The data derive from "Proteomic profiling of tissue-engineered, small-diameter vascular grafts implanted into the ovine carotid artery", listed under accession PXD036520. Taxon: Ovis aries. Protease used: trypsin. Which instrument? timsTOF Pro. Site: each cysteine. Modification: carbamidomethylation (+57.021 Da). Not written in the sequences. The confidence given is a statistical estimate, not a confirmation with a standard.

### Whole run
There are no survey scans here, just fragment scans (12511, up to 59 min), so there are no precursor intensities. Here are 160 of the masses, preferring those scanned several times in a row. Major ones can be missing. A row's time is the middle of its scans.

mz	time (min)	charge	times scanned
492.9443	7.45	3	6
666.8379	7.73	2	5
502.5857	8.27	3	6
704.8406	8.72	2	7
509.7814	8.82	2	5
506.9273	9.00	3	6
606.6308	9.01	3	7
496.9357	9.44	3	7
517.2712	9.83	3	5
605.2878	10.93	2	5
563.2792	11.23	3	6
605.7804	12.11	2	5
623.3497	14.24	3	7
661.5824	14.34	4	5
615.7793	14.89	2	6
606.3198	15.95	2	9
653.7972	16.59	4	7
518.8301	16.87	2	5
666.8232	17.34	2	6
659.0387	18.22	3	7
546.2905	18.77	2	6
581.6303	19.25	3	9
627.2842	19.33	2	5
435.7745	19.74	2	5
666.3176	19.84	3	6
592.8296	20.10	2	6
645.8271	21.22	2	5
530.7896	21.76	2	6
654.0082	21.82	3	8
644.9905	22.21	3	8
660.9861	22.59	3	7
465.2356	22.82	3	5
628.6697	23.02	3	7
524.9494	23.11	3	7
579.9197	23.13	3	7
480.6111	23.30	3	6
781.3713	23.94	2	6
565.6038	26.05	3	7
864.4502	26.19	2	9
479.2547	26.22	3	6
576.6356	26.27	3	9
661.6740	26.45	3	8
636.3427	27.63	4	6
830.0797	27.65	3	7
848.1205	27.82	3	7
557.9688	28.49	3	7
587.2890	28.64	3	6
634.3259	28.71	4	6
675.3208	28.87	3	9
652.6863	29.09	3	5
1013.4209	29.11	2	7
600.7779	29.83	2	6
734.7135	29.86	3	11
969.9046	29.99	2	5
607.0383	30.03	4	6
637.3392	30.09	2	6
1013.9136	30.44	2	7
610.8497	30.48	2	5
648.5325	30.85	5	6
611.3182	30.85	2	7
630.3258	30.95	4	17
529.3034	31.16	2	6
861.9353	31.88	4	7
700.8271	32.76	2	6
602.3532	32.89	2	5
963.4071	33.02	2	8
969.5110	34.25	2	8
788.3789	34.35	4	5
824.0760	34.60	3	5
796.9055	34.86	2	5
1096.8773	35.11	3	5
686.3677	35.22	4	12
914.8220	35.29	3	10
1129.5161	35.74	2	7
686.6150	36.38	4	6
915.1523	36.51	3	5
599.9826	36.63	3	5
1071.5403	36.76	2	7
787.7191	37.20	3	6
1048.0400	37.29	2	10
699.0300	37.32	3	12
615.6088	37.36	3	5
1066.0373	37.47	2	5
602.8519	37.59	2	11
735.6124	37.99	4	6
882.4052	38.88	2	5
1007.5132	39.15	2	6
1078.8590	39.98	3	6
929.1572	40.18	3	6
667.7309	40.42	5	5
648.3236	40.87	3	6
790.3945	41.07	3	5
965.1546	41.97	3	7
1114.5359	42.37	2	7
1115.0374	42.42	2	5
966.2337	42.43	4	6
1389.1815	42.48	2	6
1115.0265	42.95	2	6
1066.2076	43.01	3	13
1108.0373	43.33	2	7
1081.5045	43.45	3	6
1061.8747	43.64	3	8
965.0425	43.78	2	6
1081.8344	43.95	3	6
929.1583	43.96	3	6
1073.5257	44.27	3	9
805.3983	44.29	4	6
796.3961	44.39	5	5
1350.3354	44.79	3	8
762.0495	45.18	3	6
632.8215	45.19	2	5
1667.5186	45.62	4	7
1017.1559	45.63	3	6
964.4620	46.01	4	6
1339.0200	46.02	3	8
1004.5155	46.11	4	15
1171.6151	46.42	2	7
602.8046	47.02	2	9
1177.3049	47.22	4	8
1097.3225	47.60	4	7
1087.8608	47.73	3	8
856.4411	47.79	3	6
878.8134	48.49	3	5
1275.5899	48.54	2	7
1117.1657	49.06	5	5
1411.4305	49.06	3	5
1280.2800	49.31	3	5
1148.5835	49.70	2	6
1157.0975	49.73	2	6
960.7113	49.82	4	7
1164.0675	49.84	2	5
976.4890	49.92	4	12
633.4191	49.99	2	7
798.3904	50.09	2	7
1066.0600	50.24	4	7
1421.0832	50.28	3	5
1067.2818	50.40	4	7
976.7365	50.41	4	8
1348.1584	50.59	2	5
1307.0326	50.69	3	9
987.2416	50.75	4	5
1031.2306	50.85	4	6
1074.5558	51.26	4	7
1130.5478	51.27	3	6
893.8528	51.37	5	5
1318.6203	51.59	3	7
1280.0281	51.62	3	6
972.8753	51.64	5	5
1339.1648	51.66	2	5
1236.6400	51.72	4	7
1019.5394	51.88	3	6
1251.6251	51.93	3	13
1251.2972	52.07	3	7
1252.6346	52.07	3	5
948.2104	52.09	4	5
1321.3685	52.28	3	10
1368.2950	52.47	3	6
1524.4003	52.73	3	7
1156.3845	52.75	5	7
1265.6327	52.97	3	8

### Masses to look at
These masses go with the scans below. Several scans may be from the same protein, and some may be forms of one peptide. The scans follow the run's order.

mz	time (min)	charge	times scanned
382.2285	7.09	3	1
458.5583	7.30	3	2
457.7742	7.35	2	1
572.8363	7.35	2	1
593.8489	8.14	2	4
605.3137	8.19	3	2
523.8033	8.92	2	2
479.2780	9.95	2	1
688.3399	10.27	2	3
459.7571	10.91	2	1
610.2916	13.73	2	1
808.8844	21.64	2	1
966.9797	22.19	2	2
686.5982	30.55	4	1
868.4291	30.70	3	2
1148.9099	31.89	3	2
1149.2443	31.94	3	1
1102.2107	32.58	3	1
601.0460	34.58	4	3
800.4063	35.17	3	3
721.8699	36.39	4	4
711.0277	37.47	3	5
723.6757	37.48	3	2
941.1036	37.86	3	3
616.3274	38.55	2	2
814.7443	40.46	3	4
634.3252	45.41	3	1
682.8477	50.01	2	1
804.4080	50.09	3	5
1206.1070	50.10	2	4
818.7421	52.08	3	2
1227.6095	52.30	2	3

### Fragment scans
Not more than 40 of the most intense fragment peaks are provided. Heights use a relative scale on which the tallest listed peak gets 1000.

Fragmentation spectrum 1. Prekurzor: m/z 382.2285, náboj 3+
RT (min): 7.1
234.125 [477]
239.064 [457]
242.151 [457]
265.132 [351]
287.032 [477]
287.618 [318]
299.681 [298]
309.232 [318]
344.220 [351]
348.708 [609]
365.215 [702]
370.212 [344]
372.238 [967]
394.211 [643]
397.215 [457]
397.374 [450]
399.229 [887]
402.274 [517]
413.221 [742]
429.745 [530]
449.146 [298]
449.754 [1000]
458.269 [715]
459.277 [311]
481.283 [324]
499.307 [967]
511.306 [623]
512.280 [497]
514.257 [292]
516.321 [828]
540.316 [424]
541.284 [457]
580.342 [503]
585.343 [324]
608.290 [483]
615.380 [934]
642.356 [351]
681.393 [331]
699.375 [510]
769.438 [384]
Possible peptides:
  TKGN(deam)KVNVGVK (very likely)
Source protein: Calponin-1 (CNN1, Q7YRL2)
Peaks accounted for: 299.681 (y6-NH3++) | 370.212 (int(VNVG)) | 372.238 (y7++) | 402.274 (y4) | 413.221 (b8-NH3++) | 449.754 (y9-NH3++) | 458.269 (y9++) | 512.280 (b5-H2O) | 516.321 (y5) | 615.380 (y6)

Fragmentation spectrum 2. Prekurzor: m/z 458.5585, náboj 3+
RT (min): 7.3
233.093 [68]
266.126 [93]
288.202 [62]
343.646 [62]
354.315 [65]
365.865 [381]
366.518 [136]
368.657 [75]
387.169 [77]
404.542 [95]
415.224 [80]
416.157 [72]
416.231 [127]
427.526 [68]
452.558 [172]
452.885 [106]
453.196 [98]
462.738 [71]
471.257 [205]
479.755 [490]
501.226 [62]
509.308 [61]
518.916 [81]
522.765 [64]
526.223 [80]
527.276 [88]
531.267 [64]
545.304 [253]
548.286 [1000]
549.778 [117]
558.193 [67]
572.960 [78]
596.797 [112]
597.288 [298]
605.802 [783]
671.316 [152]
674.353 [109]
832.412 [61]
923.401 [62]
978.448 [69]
Possible peptides:
  YDHQREQELR (near certain)
Source protein: Calponin-1 (CNN1, Q7YRL2)
Peaks accounted for: 266.126 (int(HQ)) | 288.202 (y2) | 416.157 (b3) | 452.558 (precursor-H2O+++) | 452.885 (precursor-NH3+++) | 479.755 (y7++) | 545.304 (y4) | 548.286 (y8++) | 596.797 (y9-H2O++) | 597.288 (y9-NH3++) | 605.802 (y9++) | 674.353 (y5)

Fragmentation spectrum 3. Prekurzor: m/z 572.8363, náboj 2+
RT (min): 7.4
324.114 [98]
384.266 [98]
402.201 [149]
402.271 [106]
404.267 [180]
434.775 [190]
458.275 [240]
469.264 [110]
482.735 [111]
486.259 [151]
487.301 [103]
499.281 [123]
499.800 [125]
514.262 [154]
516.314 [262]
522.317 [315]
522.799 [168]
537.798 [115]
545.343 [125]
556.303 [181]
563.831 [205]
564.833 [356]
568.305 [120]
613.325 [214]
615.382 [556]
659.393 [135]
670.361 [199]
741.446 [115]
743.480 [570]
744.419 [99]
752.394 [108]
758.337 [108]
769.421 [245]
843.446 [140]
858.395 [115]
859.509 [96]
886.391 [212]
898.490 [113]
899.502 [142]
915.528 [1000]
The same neutral mass as scan 1, in a different charge state and at about the same time. Recurring here: that scan's y4, y5, y6 and y9++.
Possible peptides:
  TKGN(deam)KVNVGVK (near certain)
Source protein: Calponin-1 (CNN1, Q7YRL2)
Peaks accounted for: 402.201 (b4) | 402.271 (y4) | 458.275 (y9++) | 499.281 (y5-NH3) | 516.314 (y5) | 522.317 (y10++) | 563.831 (precursor-H2O++) | 615.382 (y6) | 743.480 (y7) | 898.490 (y9-NH3) | 899.502 (b9) | 915.528 (y9)

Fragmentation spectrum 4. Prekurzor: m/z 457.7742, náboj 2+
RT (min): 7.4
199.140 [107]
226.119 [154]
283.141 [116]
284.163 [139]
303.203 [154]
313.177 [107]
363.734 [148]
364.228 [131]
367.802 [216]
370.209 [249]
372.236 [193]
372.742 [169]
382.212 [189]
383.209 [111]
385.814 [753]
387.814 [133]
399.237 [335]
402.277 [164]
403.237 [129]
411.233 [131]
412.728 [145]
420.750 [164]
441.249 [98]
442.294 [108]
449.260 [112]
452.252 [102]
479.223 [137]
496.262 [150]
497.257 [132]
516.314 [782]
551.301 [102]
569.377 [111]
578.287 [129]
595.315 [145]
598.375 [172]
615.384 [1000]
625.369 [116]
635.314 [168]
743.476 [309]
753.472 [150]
Against scan 3, the neutral mass is about 230.12 Da lighter. The peaks in common include that scan's y4, y5, y6 and y7.
Possible peptides:
  GNKVNVGVK (near certain)
Source protein: Calponin-1 (CNN1, Q7YRL2)
Peaks accounted for: 283.141 (b3-NH3) | 303.203 (y3) | 363.734 (y7-NH3++) | 370.209 (int(VNVG)) | 372.236 (y7++) | 382.212 (b4-NH3) | 399.237 (b4) | 402.277 (y4) | 420.750 (y8-NH3++) | 449.260 (precursor-NH3++) | 516.314 (y5) | 595.315 (b6-NH3) | 615.384 (y6) | 743.476 (y7)

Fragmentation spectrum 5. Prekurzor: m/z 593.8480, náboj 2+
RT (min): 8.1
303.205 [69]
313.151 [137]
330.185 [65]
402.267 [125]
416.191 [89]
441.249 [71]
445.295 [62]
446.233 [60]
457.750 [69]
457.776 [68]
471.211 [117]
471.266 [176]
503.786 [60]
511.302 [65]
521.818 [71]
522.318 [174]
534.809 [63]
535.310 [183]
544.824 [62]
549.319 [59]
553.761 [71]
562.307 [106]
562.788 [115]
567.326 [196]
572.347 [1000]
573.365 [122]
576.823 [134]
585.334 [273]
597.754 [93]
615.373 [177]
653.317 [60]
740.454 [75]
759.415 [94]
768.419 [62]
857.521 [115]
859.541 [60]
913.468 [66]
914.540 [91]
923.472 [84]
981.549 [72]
Compared with scan 4, the neutral mass is about 272.15 Da heavier. Recurring here: that scan's y3, y4 and y6.
Possible peptides:
  (carb)-TKGNKVNVGVK (very likely)
Source protein: Calponin-1 (CNN1, Q7YRL2)
Peaks accounted for: 303.205 (y3) | 313.151 (b3-NH3) | 402.267 (y4) | 457.776 (y9++) | 471.266 (b9++) | 521.818 (y10++) | 585.334 (precursor-NH3++) | 615.373 (y6) | 857.521 (y8) | 914.540 (y9)

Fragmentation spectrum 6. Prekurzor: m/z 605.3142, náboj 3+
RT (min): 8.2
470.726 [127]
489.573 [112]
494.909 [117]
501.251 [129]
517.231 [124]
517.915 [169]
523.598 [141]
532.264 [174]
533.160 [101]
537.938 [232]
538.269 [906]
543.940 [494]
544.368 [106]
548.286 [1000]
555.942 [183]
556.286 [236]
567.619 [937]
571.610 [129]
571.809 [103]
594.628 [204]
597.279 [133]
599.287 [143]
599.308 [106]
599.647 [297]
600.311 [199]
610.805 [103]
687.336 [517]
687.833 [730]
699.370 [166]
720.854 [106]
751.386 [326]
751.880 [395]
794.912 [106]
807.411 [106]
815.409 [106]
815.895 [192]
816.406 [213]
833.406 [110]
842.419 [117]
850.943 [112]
Possible peptides:
  LAQKYDHQREQELR (very likely)
Source protein: Calponin-1 (CNN1, Q7YRL2)
Peaks accounted for: 548.286 (y8++) | 567.619 (y13+++) | 597.279 (y9-NH3++) | 599.308 (precursor-H2O+++) | 599.647 (precursor-NH3+++) | 687.336 (y10++) | 687.833 (y10++ M+1) | 751.386 (y11++) | 815.409 (y12++) | 842.419 (y13-NH3++) | 850.943 (y13++)

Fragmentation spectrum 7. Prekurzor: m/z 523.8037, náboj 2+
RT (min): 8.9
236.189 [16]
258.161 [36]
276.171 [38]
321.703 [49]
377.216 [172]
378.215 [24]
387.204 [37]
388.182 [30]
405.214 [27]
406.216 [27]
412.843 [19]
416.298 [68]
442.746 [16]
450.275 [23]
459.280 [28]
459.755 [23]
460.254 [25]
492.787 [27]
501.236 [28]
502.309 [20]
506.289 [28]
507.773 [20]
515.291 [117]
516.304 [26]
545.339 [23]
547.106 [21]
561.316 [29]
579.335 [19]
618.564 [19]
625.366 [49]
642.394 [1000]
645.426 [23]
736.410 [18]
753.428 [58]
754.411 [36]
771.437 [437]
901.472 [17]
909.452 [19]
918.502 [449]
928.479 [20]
Possible peptides:
  KFEPEKLR (near certain)
Source protein: Calponin-1 (CNN1, Q7YRL2)
Peaks accounted for: 258.161 (b2-H2O) | 276.171 (b2) | 321.703 (y5++) | 377.216 (a3) | 387.204 (b3-H2O) | 388.182 (b3-NH3) | 405.214 (b3) | 416.298 (y3) | 459.755 (y7++) | 460.254 (y7++ M+1) | 515.291 (precursor-NH3++) | 545.339 (y4) | 625.366 (y5-NH3) | 642.394 (y5) | 753.428 (y6-H2O) | 754.411 (y6-NH3) | 771.437 (y6) | 901.472 (y7-NH3) | 918.502 (y7)

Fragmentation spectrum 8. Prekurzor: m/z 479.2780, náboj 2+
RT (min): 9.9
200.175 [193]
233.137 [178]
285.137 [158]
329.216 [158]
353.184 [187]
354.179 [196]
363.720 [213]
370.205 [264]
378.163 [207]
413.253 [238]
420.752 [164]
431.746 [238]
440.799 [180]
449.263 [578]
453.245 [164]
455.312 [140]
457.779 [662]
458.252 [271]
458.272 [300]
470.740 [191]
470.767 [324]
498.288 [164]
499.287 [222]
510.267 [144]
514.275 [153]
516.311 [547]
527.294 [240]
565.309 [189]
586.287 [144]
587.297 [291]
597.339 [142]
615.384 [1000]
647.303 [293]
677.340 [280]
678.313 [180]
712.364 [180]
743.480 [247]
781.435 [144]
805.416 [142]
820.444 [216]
Against scan 4, this peptide measures about 43.01 Da heavier. The peaks in common include that scan's y5, y6 and y7.
Possible peptides:
  (carb)-GNKVNVGVK (likely)
Source protein: Calponin-1 (CNN1, Q7YRL2), if the peptide is right
Peaks accounted for: 420.752 (y8-NH3++) | 470.767 (precursor-NH3++) | 499.287 (y5-NH3) | 516.311 (y5) | 615.384 (y6) | 712.364 (b7) | 743.480 (y7)

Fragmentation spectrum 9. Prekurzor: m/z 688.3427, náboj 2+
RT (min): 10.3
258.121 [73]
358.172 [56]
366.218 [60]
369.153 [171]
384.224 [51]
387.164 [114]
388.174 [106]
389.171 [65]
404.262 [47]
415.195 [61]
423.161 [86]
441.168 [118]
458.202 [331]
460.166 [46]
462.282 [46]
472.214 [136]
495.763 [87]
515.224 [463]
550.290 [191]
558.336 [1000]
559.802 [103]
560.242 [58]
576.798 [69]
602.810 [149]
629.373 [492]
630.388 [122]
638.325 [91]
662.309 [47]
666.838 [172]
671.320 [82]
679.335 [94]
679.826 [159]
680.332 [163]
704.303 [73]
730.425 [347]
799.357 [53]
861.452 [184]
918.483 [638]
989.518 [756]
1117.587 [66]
Possible peptides:
  (carb)-GASQAGMTAPGTKR (very likely)
Source protein: Calponin-1 (CNN1, Q7YRL2)
Peaks accounted for: 358.172 (int(ASQA)) | 369.153 (b4-H2O) | 384.224 (int(PGTK)) | 387.164 (b4) | 404.262 (y3) | 441.168 (b5-NH3) | 458.202 (b5) | 515.224 (b6) | 550.290 (y11-H2O++) | 558.336 (y5) | 602.810 (y12++) | 629.373 (y6) | 638.325 (y13++) | 679.335 (precursor-H2O++) | 679.826 (precursor-NH3++) | 680.332 (precursor-NH3++ M+1) | 730.425 (y7) | 861.452 (y8) | 918.483 (y9) | 989.518 (y10) | 1117.587 (y11)

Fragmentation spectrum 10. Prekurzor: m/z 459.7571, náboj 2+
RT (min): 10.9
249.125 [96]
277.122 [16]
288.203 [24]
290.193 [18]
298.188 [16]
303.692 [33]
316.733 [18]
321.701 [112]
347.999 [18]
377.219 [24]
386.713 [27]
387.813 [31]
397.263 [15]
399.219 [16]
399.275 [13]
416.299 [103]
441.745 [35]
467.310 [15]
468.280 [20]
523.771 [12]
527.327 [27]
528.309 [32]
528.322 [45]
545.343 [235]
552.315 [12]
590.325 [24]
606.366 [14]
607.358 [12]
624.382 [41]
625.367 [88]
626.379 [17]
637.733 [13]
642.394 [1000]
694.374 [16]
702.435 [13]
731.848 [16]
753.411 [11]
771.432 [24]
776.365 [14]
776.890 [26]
Relative to scan 7, this peptide measures about 128.09 Da lighter. The peaks in common include that scan's y3, y4, y5, y5++ and y6. Shifted by that mass: that scan's b3 to 277.122 (b2 here).
Possible peptides:
  FEPEKLR (near certain)
Source protein: Calponin-1 (CNN1, Q7YRL2)
Peaks accounted for: 249.125 (a2) | 277.122 (b2) | 288.203 (y2) | 321.701 (y5++) | 377.219 (y6-H2O++) | 399.275 (y3-NH3) | 416.299 (y3) | 468.280 (int(PEKL)) | 527.327 (y4-H2O) | 528.309 (y4-NH3) | 545.343 (y4) | 624.382 (y5-H2O) | 625.367 (y5-NH3) | 642.394 (y5) | 771.432 (y6)

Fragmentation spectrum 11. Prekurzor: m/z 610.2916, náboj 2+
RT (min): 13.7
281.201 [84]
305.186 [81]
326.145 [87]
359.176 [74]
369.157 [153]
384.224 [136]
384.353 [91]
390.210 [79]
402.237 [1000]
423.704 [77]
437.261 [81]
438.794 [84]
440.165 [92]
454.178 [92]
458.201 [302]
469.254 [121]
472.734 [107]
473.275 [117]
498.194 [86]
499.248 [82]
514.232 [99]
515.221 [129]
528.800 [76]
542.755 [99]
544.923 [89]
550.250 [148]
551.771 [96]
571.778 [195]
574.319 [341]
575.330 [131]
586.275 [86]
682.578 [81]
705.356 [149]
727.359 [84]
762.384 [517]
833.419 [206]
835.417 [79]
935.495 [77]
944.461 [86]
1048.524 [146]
Relative to scan 9, this peptide measures about 156.10 Da lighter. Shared peaks include that scan's b5 and b6. Shifted by that mass: that scan's y5 to 402.237 (y4 here), y6 to 473.275 (y5 here), y7 to 574.319 (y6 here), y8 to 705.356 (y7 here), y9 to 762.384 (y8 here).
Possible peptides:
  (carb)-GASQAGMTAPGTK (very likely)
Source protein: Calponin-1 (CNN1, Q7YRL2)
Peaks accounted for: 305.186 (y3) | 369.157 (b4-H2O) | 384.224 (y4-H2O) | 402.237 (y4) | 458.201 (b5) | 472.734 (y10-NH3++) | 473.275 (y5) | 498.194 (b6-NH3) | 515.221 (b6) | 551.771 (y12-NH3++) | 574.319 (y6) | 705.356 (y7) | 762.384 (y8) | 833.419 (y9) | 944.461 (y10-NH3) | 1048.524 (y11)

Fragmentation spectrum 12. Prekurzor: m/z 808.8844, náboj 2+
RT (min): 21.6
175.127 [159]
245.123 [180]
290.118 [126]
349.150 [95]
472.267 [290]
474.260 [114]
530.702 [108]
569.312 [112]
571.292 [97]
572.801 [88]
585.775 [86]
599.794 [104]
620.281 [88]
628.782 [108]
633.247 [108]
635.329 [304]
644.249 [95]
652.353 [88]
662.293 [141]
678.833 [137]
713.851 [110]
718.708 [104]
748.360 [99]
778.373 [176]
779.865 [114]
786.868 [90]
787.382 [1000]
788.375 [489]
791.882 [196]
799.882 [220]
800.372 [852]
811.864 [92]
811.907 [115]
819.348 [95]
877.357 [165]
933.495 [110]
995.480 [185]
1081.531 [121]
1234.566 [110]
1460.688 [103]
Possible peptides:
  (carb)-FASQQGMTAYGTRR (toss-up)
Source protein: Calponin-1 (CNN1, Q7YRL2), if the peptide is right
Peaks accounted for: 290.118 (int(GMT)) | 349.150 (b3) | 472.267 (y4-NH3) | 635.329 (y5-NH3) | 652.353 (y5) | 662.293 (b6) | 713.851 (y13++) | 799.882 (precursor-H2O++) | 800.372 (precursor-NH3++) | 877.357 (b8-NH3) | 995.480 (y9-NH3)

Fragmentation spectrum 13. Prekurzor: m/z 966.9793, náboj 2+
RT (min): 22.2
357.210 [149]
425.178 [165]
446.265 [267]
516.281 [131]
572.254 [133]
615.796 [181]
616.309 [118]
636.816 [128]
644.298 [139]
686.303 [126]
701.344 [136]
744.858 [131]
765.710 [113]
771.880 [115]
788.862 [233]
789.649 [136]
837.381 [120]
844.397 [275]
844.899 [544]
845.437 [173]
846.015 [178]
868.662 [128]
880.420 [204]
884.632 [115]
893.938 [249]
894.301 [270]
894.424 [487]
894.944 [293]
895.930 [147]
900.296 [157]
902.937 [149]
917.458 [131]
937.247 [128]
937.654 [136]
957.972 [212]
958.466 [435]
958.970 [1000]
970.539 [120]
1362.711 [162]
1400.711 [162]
Possible peptides:
  (ac)-SSAHFNRGPAYGLSAEVK (very likely)
Source protein: Calponin-1 (CNN1, Q7YRL2)
Peaks accounted for: 357.210 (y3-H2O) | 425.178 (b4) | 446.265 (y4) | 516.281 (y5-NH3) | 572.254 (b5) | 615.796 (b11++) | 644.298 (b12++) | 686.303 (b6) | 844.397 (b16++) | 844.899 (b16++ M+1) | 893.938 (b17++) | 957.972 (precursor-H2O++) | 958.466 (precursor-NH3++) | 1400.711 (b13)

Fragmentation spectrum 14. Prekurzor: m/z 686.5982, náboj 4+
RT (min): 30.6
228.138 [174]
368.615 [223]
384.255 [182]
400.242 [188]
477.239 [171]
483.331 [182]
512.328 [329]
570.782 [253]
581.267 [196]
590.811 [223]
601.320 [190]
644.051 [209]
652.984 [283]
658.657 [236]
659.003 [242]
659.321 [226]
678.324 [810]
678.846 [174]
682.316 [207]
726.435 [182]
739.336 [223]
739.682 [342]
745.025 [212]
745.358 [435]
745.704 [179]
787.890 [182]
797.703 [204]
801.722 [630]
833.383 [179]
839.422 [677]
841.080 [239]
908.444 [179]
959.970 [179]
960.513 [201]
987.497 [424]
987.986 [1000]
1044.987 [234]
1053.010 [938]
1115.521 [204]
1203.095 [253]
Possible peptides:
  NIIGLQMGTNKFASQQGMTAYGTRR (very likely)
Source protein: Calponin-1 (CNN1, Q7YRL2)
Peaks accounted for: 228.138 (b2) | 570.782 (y10++) | 658.657 (y18+++) | 678.324 (y12++) | 745.025 (y20+++) | 745.358 (y20+++ M+1) | 801.722 (y22+++) | 839.422 (y23+++) | 908.444 (y16++) | 987.497 (y18++) | 1053.010 (y19++)

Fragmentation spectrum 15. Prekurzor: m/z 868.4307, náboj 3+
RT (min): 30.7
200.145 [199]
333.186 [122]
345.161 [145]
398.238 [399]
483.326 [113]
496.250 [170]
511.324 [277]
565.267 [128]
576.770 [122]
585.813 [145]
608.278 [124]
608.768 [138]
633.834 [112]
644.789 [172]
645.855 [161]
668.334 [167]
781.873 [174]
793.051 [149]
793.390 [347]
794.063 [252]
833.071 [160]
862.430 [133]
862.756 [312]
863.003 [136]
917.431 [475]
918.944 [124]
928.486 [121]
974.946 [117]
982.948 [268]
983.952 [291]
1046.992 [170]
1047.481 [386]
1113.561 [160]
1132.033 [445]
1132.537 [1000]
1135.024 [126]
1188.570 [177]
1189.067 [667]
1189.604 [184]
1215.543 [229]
Relative to scan 14, the neutral mass is about 140.09 Da lighter. Moved by the same mass, divided by the ion's charge: scan 14's y12++ to 608.278 (y11++ here), y18++ to 917.431 (y17++ here), y19++ to 982.948 (y18++ here).
Possible peptides:
  NIIGLQMGTNKFASQQGM(ox)TAYGTR (near certain)
Source protein: Calponin-1 (CNN1, Q7YRL2)
Peaks accounted for: 333.186 (y3) | 398.238 (b4) | 483.326 (a5) | 496.250 (y4) | 511.324 (b5) | 585.813 (b11++) | 608.278 (y11++) | 668.334 (y6) | 862.430 (precursor-H2O+++) | 862.756 (precursor-NH3+++) | 917.431 (y17++) | 928.486 (b9) | 982.948 (y18++) | 1046.992 (y19++) | 1132.033 (y21++) | 1132.537 (y21++ M+1) | 1188.570 (y22++) | 1215.543 (y11)

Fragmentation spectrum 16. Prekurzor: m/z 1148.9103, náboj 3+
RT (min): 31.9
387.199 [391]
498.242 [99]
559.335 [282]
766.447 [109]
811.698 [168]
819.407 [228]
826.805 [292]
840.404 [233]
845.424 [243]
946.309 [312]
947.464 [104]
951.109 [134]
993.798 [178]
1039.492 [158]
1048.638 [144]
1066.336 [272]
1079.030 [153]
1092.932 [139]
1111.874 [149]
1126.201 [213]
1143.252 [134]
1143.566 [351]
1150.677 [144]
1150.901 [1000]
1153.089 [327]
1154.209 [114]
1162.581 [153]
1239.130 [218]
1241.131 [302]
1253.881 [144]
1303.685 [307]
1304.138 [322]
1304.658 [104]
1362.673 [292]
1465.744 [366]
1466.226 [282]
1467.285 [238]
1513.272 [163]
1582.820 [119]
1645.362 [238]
Possible peptides:
  LGTDQPLDQATISLQMGTNKGASQAGMTAPGTKR (toss-up)
Source protein: Calponin-1 (CNN1, Q7YRL2), if the peptide is right
Peaks accounted for: 840.404 (b8) | 1039.492 (b10) | 1153.089 (y23++) | 1239.130 (y25++) | 1465.744 (y29++)

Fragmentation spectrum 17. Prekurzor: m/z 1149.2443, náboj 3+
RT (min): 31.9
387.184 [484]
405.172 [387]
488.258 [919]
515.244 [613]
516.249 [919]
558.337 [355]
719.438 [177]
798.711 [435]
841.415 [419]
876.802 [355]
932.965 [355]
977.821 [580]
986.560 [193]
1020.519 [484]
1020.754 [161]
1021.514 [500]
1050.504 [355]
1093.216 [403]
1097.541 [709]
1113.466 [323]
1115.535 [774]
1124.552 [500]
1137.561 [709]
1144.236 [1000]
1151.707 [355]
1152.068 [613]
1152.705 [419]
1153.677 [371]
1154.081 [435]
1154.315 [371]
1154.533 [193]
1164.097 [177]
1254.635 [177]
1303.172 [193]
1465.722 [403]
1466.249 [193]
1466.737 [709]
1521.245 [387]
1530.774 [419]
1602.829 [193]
Possible peptides:
  LGTDQPLDQATISLQMGTNKGASQAGMTAPGTKR selected as M+1 (toss-up)
Source protein: Calponin-1 (CNN1, Q7YRL2), if the peptide is right
Peaks accounted for: 387.184 (b4) | 515.244 (b5) | 516.249 (b5 M+1) | 558.337 (y5) | 1021.514 (b10-H2O) | 1303.172 (y26++) | 1465.722 (y29++) | 1521.245 (b31++)

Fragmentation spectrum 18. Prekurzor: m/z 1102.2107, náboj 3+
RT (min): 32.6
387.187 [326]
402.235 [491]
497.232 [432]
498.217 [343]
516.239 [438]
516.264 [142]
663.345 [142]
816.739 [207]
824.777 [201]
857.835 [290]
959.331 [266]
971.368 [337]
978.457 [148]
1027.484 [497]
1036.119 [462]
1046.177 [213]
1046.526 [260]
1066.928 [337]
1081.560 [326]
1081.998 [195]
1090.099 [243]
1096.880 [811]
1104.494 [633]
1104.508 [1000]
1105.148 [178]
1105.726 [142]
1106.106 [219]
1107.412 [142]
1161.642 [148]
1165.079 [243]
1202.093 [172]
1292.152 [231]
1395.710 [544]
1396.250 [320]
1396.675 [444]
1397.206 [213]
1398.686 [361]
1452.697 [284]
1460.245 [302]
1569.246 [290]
Possible peptides:
  LGTDQPLDQATISLQM(ox)GTNKGASQAGMTAPGTK (long shot)
  LGTDQPLDQATISLQMGTNKGASQAGM(ox)TAPGTK (long shot)
Source protein: Calponin-1 (CNN1, Q7YRL2), if the peptide is right
Peaks accounted for (best match): 387.187 (b4) | 402.235 (y4) | 497.232 (b5-H2O) | 498.217 (b5-NH3) | 516.239 (y11-NH3++) | 1395.710 (y28++)

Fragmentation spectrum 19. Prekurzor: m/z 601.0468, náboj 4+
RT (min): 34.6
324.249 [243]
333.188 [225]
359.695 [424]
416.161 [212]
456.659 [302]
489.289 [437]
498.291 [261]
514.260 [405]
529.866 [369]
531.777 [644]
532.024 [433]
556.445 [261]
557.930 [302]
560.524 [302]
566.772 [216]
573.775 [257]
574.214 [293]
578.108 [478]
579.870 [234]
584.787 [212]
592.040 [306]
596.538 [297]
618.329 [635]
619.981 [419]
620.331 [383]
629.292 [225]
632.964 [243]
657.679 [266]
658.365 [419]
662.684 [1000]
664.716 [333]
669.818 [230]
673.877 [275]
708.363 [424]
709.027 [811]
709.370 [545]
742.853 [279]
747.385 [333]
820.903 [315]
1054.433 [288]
Possible peptides:
  YDHQREQELREWIEGVTGR (very likely)
Source protein: Calponin-1 (CNN1, Q7YRL2)
Peaks accounted for: 333.188 (y3) | 416.161 (b3) | 489.289 (y5) | 596.538 (precursor-H2O++++) | 618.329 (y6) | 619.981 (y15+++) | 658.365 (y11++) | 662.684 (y16+++) | 669.818 (b10-NH3++) | 708.363 (y17+++) | 742.853 (b11++)

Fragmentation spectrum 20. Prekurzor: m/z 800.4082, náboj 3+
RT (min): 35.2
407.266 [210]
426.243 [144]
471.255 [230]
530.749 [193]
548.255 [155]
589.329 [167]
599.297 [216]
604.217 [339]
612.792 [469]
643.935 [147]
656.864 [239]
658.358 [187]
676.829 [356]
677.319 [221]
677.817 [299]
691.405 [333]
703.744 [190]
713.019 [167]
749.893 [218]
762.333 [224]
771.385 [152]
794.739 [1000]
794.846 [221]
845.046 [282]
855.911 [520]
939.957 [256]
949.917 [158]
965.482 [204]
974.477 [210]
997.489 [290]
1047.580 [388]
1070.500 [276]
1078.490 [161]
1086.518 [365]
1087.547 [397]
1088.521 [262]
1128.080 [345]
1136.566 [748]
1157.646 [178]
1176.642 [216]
Possible peptides:
  KVNESTQNWHQLENIGNFIK (near certain)
Source protein: Calponin-1 (CNN1, Q7YRL2)
Peaks accounted for: 407.266 (y3) | 471.255 (b4) | 612.792 (b10++) | 656.864 (y11++) | 676.829 (b11++) | 691.405 (y6) | 749.893 (y12++) | 794.739 (precursor-NH3+++) | 939.957 (b16++) | 1047.580 (y9) | 1070.500 (b18++) | 1086.518 (y18++) | 1157.646 (y10-H2O)

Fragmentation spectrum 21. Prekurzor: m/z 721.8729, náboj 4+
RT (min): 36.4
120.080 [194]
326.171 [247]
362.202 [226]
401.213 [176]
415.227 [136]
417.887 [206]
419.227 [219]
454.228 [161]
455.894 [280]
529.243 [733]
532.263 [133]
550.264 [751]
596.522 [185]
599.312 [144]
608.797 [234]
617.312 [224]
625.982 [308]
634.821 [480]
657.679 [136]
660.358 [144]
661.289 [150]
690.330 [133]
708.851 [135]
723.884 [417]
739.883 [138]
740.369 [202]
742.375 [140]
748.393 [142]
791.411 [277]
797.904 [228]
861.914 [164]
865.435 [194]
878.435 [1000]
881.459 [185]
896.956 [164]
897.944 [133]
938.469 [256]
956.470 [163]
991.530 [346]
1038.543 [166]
Possible peptides:
  HLYDPKLGTDQPLDQATISLQMGTNK (very likely)
Source protein: Calponin-1 (CNN1, Q7YRL2)
Peaks accounted for: 326.171 (int(PLD)) | 362.202 (y3) | 401.213 (y4-H2O) | 419.227 (y4) | 455.894 (b12+++) | 529.243 (b4) | 532.263 (y5-H2O) | 550.264 (y5) | 634.821 (b11++) | 661.289 (y6-NH3) | 739.883 (b13++) | 791.411 (y7) | 878.435 (y8) | 896.956 (b16++) | 938.469 (b17-H2O++) | 991.530 (y9) | 1038.543 (b19-H2O++)

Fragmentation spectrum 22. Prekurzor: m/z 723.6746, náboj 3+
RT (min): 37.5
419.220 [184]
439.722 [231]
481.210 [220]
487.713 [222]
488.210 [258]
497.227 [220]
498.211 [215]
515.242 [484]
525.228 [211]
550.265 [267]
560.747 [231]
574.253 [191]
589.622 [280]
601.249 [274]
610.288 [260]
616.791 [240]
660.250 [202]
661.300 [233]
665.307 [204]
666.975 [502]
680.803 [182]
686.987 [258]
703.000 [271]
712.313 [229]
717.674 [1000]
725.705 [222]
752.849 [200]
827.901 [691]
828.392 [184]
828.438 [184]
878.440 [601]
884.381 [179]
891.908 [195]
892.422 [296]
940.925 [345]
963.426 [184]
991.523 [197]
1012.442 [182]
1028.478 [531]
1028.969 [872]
Possible peptides:
  LGTDQPLDQATISLQMGTNK plus a calcium ion in place of two protons (+37.947 Da), site not determined (toss-up)
Source protein: Calponin-1 (CNN1, Q7YRL2), if the peptide is right
Peaks accounted for: 419.220 (y4) | 439.722 (y8++) | 497.227 (b5-H2O) | 498.211 (b5-NH3) | 515.242 (b5) | 550.265 (y5) | 661.300 (y6-NH3) | 666.975 (y18+++) | 717.674 (precursor-H2O+++) | 827.901 (y15++) | 878.440 (y8) | 891.908 (y16++) | 940.925 (y17-NH3++) | 991.523 (y9) | 1028.478 (y19++)

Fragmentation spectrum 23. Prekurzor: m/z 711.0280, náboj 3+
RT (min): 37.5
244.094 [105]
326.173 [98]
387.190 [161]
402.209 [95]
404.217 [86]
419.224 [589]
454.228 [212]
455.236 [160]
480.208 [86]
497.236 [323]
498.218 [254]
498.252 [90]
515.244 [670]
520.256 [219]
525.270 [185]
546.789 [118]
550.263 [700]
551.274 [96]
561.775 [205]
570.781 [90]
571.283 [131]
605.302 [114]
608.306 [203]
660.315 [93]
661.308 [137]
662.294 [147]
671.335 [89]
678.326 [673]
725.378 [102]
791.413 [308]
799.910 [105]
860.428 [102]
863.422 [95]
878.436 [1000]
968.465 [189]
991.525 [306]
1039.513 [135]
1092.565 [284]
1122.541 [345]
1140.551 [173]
Against scan 21, the neutral mass is about 753.40 Da lighter. Shared peaks include that scan's y4, y5, y7, y8 and y9.
Possible peptides:
  LGTDQPLDQATISLQMGTNK (near certain)
Source protein: Calponin-1 (CNN1, Q7YRL2)
Peaks accounted for: 244.094 (int(DQ)) | 387.190 (b4) | 419.224 (y4) | 454.228 (int(DQPL)) | 497.236 (b5-H2O) | 498.218 (b5-NH3) | 515.244 (b5) | 525.270 (int(PLDQA)) | 546.789 (y10++) | 550.263 (y5) | 660.315 (y6-H2O) | 661.308 (y6-NH3) | 678.326 (y6) | 725.378 (b7) | 791.413 (y7) | 799.910 (y15-H2O++) | 860.428 (y8-H2O) | 878.436 (y8) | 968.465 (b9) | 991.525 (y9) | 1039.513 (b10) | 1092.565 (y10) | 1122.541 (b11-H2O) | 1140.551 (b11)

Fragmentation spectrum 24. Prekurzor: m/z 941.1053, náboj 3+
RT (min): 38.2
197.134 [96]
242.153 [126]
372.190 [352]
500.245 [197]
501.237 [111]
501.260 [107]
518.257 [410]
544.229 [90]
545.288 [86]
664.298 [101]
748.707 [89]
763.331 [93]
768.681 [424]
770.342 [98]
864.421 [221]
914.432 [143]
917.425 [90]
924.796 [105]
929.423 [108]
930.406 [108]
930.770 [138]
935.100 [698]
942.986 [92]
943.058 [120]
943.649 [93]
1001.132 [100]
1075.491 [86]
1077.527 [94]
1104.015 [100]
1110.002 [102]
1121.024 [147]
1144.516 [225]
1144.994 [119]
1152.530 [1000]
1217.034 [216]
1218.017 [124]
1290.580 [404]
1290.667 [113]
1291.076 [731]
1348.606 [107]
Possible peptides:
  QIFEPGLGM(ox)EHCDTLNVSLQMGSNK (very likely)
Source protein: Calponin-1 (CNN1, Q7YRL2)
Peaks accounted for: 242.153 (b2) | 372.190 (b3-NH3) | 500.245 (b4-H2O) | 501.237 (b4-NH3) | 518.257 (b4) | 664.298 (y6) | 864.421 (y8) | 935.100 (precursor-H2O+++) | 1075.491 (y19++) | 1077.527 (y10) | 1104.015 (y20++) | 1152.530 (y21++) | 1217.034 (y22++) | 1290.580 (y23++) | 1291.076 (y23++ M+1)

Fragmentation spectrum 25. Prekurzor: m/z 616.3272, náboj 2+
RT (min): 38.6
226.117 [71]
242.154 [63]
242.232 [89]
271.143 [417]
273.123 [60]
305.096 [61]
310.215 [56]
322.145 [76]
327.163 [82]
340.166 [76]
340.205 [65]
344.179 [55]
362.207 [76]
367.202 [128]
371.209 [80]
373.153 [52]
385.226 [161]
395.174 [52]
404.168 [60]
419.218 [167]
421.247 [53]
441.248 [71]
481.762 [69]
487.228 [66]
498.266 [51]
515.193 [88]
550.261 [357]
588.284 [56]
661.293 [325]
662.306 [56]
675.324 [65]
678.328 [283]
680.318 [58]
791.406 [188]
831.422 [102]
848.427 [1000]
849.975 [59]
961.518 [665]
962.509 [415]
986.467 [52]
Possible peptides:
  (carb)-NIIGLQMGTNK (likely)
Source protein: Calponin-1 (CNN1, Q7YRL2), if the peptide is right
Peaks accounted for: 271.143 (b2) | 273.123 (int(GTN)) | 362.207 (y3) | 367.202 (b3-NH3) | 419.218 (y4) | 441.248 (b4) | 550.261 (y5) | 661.293 (y6-NH3) | 678.328 (y6) | 791.406 (y7) | 848.427 (y8) | 961.518 (y9)

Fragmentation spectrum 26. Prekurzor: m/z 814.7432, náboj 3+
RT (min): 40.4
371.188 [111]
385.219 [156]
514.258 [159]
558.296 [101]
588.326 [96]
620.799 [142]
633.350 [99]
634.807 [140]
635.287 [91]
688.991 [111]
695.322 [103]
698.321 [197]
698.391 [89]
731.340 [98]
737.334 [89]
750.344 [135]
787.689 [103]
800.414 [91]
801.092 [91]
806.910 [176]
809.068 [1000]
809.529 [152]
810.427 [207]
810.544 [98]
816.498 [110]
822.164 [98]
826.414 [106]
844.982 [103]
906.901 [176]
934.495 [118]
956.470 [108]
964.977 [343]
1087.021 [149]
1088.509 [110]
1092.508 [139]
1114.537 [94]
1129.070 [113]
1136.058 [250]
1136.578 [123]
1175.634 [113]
Possible peptides:
  K(carb)VNESTQNWHQLENIGNFIK (long shot)
  (carb)-KVNESTQNWHQLENIGNFIK (long shot)
Source protein: Calponin-1 (CNN1, Q7YRL2), if the peptide is right
Peaks accounted for (best match): 371.188 (int(QLE)) | 385.219 (b3) | 514.258 (b4) | 588.326 (y10++) | 698.321 (b11++) | 806.910 (y13++) | 809.068 (precursor-NH3+++) | 934.495 (y8) | 956.470 (y16-NH3++) | 964.977 (y16++) | 1136.058 (y19++) | 1175.634 (y10)

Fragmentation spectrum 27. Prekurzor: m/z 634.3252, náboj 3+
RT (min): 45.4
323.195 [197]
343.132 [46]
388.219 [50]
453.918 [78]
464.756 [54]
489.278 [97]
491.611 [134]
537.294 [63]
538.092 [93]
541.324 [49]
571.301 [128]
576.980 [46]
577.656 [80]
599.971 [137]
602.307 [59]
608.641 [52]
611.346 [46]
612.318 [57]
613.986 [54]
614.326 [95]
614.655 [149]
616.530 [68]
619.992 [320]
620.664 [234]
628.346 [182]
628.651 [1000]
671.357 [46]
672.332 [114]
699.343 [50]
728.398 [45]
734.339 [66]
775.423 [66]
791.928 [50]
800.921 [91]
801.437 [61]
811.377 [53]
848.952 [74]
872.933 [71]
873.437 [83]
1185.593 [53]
Possible peptides:
  (carb)-EQELREWIEGVTGRR (long shot)
Source protein: Calponin-1 (CNN1, Q7YRL2), if the peptide is right
Peaks accounted for: 323.195 (y6++) | 537.294 (y9++) | 576.980 (y14+++) | 628.346 (y6-NH3) | 628.651 (precursor-NH3+++) | 671.357 (y11-NH3++) | 699.343 (b5) | 791.928 (y13-H2O++) | 800.921 (y13++) | 1185.593 (y10-NH3)

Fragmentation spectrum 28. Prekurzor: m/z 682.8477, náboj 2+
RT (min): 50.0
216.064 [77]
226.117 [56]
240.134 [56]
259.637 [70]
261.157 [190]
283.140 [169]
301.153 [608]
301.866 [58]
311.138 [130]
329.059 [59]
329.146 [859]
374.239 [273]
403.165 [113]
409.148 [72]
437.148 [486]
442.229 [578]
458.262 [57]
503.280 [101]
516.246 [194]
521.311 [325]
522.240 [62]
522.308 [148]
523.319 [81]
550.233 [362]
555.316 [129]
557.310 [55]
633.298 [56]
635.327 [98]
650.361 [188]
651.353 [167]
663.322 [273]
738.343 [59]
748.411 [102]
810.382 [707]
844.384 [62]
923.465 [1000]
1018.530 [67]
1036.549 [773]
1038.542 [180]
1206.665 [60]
Possible peptides:
  (carb)-DGIILCEFINK (very likely)
Source protein: Calponin-1 (CNN1, Q7YRL2)
Peaks accounted for: 216.064 (b2) | 261.157 (y2) | 301.153 (a3) | 311.138 (b3-H2O) | 329.146 (b3) | 374.239 (y3) | 403.165 (int(LCE)) | 437.148 (int(CEF)) | 442.229 (b4) | 516.246 (int(ILCE)) | 521.311 (y4) | 550.233 (int(LCEF)) | 555.316 (b5) | 650.361 (y5) | 810.382 (y6) | 844.384 (b7) | 923.465 (y7) | 1018.530 (y8-H2O) | 1036.549 (y8) | 1206.665 (y10)

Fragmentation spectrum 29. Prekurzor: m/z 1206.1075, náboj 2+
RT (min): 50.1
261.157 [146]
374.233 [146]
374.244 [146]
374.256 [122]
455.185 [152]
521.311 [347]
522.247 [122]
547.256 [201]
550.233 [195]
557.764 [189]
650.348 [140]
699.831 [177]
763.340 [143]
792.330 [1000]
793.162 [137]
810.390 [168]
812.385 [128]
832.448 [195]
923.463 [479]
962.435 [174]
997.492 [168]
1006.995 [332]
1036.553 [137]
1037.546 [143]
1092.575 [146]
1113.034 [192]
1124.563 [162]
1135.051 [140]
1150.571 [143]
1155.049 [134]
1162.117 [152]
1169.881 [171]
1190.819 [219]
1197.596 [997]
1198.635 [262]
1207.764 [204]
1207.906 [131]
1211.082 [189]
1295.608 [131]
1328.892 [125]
Compared with scan 28, the neutral mass is about 1046.52 Da heavier. The peaks in common include that scan's y2, y3, y4, y5, y6, y7 and y8.
Possible peptides:
  IGNNFMDGLKDGIILCEFINK (near certain)
Source protein: Calponin-1 (CNN1, Q7YRL2)
Peaks accounted for: 261.157 (y2) | 374.244 (y3) | 521.311 (y4) | 550.233 (int(LCEF)) | 650.348 (y5) | 792.330 (b7) | 810.390 (y6) | 923.463 (y7) | 962.435 (b9) | 1006.995 (y17++) | 1036.553 (y8) | 1124.563 (b20-NH3++) | 1197.596 (precursor-NH3++)

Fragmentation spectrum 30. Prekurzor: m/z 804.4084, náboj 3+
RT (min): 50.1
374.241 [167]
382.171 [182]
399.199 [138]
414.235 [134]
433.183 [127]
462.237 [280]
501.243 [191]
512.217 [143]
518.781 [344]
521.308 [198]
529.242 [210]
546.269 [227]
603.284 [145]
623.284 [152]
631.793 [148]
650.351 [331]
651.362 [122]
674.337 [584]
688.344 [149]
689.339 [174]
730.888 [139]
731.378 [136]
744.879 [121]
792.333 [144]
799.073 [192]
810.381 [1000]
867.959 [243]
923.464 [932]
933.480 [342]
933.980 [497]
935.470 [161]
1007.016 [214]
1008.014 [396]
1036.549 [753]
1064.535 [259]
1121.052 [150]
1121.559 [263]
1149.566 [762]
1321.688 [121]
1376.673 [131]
Same neutral mass as scan 29, in a different charge state and at about the same time. Shared peaks include scan 29's b7, y3, y4, y5, y6, y7, y8 and y17++.
Possible peptides:
  IGNNFMDGLKDGIILCEFINK (near certain)
Source protein: Calponin-1 (CNN1, Q7YRL2)
Peaks accounted for: 374.241 (y3) | 382.171 (b4-NH3) | 399.199 (b4) | 414.235 (int(DGLK)) | 433.183 (int(GNNF)) | 462.237 (y7++) | 518.781 (y8++) | 521.308 (y4) | 529.242 (b5-NH3) | 546.269 (b5) | 603.284 (b11++) | 623.284 (b12-NH3++) | 631.793 (b12++) | 650.351 (y5) | 688.344 (b13++) | 744.879 (b14++) | 792.333 (b7) | 810.381 (y6) | 867.959 (y15++) | 923.464 (y7) | 933.480 (y16++) | 933.980 (y16++ M+1) | 1007.016 (y17++) | 1036.549 (y8) | 1121.052 (y19++) | 1121.559 (y19++ M+1) | 1149.566 (y20++) | 1321.688 (y11)

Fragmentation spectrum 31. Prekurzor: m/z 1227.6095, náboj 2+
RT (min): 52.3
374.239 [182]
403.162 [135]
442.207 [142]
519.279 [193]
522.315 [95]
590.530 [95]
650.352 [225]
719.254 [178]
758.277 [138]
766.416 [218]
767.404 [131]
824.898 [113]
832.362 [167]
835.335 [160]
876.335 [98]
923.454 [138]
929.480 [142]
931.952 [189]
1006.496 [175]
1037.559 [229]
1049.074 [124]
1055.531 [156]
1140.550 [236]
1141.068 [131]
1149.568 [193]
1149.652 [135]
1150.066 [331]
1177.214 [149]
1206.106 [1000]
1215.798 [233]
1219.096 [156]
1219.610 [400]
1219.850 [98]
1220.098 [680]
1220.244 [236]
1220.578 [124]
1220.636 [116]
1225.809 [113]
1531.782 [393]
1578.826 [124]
Possible peptides:
  (carb)-IGNNFMDGLKDGIILCEFINK (toss-up)
Source protein: Calponin-1 (CNN1, Q7YRL2), if the peptide is right
Peaks accounted for: 374.239 (y3) | 403.162 (int(LCE)) | 442.207 (b4) | 650.352 (y5) | 835.335 (b7) | 923.454 (y7) | 1055.531 (y18-NH3++) | 1140.550 (y20-H2O++) | 1141.068 (y20-NH3++) | 1149.568 (y20++) | 1149.652 (y9) | 1150.066 (y20++ M+1) | 1219.096 (precursor-NH3++) | 1531.782 (b14)

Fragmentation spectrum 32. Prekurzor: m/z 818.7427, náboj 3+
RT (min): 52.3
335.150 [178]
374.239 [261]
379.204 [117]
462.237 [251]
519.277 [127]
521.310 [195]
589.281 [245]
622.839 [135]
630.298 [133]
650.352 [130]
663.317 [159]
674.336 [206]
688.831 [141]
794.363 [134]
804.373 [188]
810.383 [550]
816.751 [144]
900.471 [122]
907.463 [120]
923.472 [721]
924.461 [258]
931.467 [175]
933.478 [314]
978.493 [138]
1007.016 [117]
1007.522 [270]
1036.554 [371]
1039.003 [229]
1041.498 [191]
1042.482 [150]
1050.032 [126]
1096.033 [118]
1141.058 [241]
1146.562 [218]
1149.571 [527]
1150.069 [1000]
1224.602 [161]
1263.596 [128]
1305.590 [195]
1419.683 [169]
Against scan 30, this peptide measures about 43.00 Da heavier. Recurring here: scan 30's y5, y6, y7, y7++, y8, y16++, y17++ and y20++.
Possible peptides:
  (carb)-IGNNFMDGLKDGIILCEFINK (very likely)
Source protein: Calponin-1 (CNN1, Q7YRL2)
Peaks accounted for: 374.239 (y3) | 462.237 (y7++) | 521.310 (y4) | 650.352 (y5) | 810.383 (y6) | 923.472 (y7) | 933.478 (y16++) | 1007.016 (y17++) | 1007.522 (y17++ M+1) | 1036.554 (y8) | 1141.058 (y20-NH3++) | 1149.571 (y20++) | 1150.069 (y20++ M+1) | 1305.590 (b12)

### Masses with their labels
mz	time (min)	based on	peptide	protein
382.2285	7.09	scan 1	TKGN(deam)KVNVGVK	CNN1
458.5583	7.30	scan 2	YDHQREQELR	CNN1
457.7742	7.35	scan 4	GNKVNVGVK	CNN1
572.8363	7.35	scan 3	TKGN(deam)KVNVGVK	CNN1
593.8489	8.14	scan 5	(carb)-TKGNKVNVGVK	CNN1
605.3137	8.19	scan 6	LAQKYDHQREQELR	CNN1
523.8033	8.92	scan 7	KFEPEKLR	CNN1
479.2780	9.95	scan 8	(carb)-GNKVNVGVK (uncertain)	CNN1, if the peptide is right
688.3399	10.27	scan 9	(carb)-GASQAGMTAPGTKR	CNN1
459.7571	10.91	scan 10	FEPEKLR	CNN1
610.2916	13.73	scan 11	(carb)-GASQAGMTAPGTK	CNN1
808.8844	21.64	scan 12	(carb)-FASQQGMTAYGTRR (only a guess)	CNN1, if the peptide is right
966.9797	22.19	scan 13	(ac)-SSAHFNRGPAYGLSAEVK	CNN1
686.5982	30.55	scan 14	NIIGLQMGTNKFASQQGMTAYGTRR	CNN1
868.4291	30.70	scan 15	NIIGLQMGTNKFASQQGM(ox)TAYGTR	CNN1
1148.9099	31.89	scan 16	LGTDQPLDQATISLQMGTNKGASQAGMTAPGTKR (uncertain)	CNN1, if the peptide is right
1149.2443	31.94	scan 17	LGTDQPLDQATISLQMGTNKGASQAGMTAPGTKR selected as M+1 (uncertain)	CNN1, if the peptide is right
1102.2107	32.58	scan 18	LGTDQPLDQATISLQM(ox)GTNKGASQAGMTAPGTK (only a guess)	CNN1, if the peptide is right
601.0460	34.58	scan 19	YDHQREQELREWIEGVTGR	CNN1
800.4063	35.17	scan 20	KVNESTQNWHQLENIGNFIK	CNN1
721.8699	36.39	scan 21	HLYDPKLGTDQPLDQATISLQMGTNK	CNN1
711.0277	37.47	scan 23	LGTDQPLDQATISLQMGTNK	CNN1
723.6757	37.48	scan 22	LGTDQPLDQATISLQMGTNK, carrying a calcium ion in place of two protons (+37.947 Da) at an undetermined site (only a guess)	CNN1, if the peptide is right
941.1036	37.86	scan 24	QIFEPGLGM(ox)EHCDTLNVSLQMGSNK	CNN1
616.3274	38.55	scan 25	(carb)-NIIGLQMGTNK (uncertain)	CNN1, if the peptide is right
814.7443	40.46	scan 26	K(carb)VNESTQNWHQLENIGNFIK (only a guess)	CNN1, if the peptide is right
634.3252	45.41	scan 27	(carb)-EQELREWIEGVTGRR (only a guess)	CNN1, if the peptide is right
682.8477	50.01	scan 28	(carb)-DGIILCEFINK	CNN1
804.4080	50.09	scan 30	IGNNFMDGLKDGIILCEFINK	CNN1
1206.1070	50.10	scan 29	IGNNFMDGLKDGIILCEFINK	CNN1
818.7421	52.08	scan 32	(carb)-IGNNFMDGLKDGIILCEFINK	CNN1
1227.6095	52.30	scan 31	(carb)-IGNNFMDGLKDGIILCEFINK (only a guess)	CNN1, if the peptide is right

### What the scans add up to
- Scans 1, 2, 3, 4, 5, 6, 7, 9, 10, 11, 13, 14, 15, 19, 20, 21, 23, 24, 28, 29, 30 and 32: 18 peptides of Calponin-1 (CNN1, Q7YRL2). These scans cover residues 2-19, 22-44, 46-66, 74-93, 133-143, 151-158 and 162-251 of its 297 residues. Scans 8, 12, 16, 17, 18, 22, 25, 26, 27 and 31 may belong here too.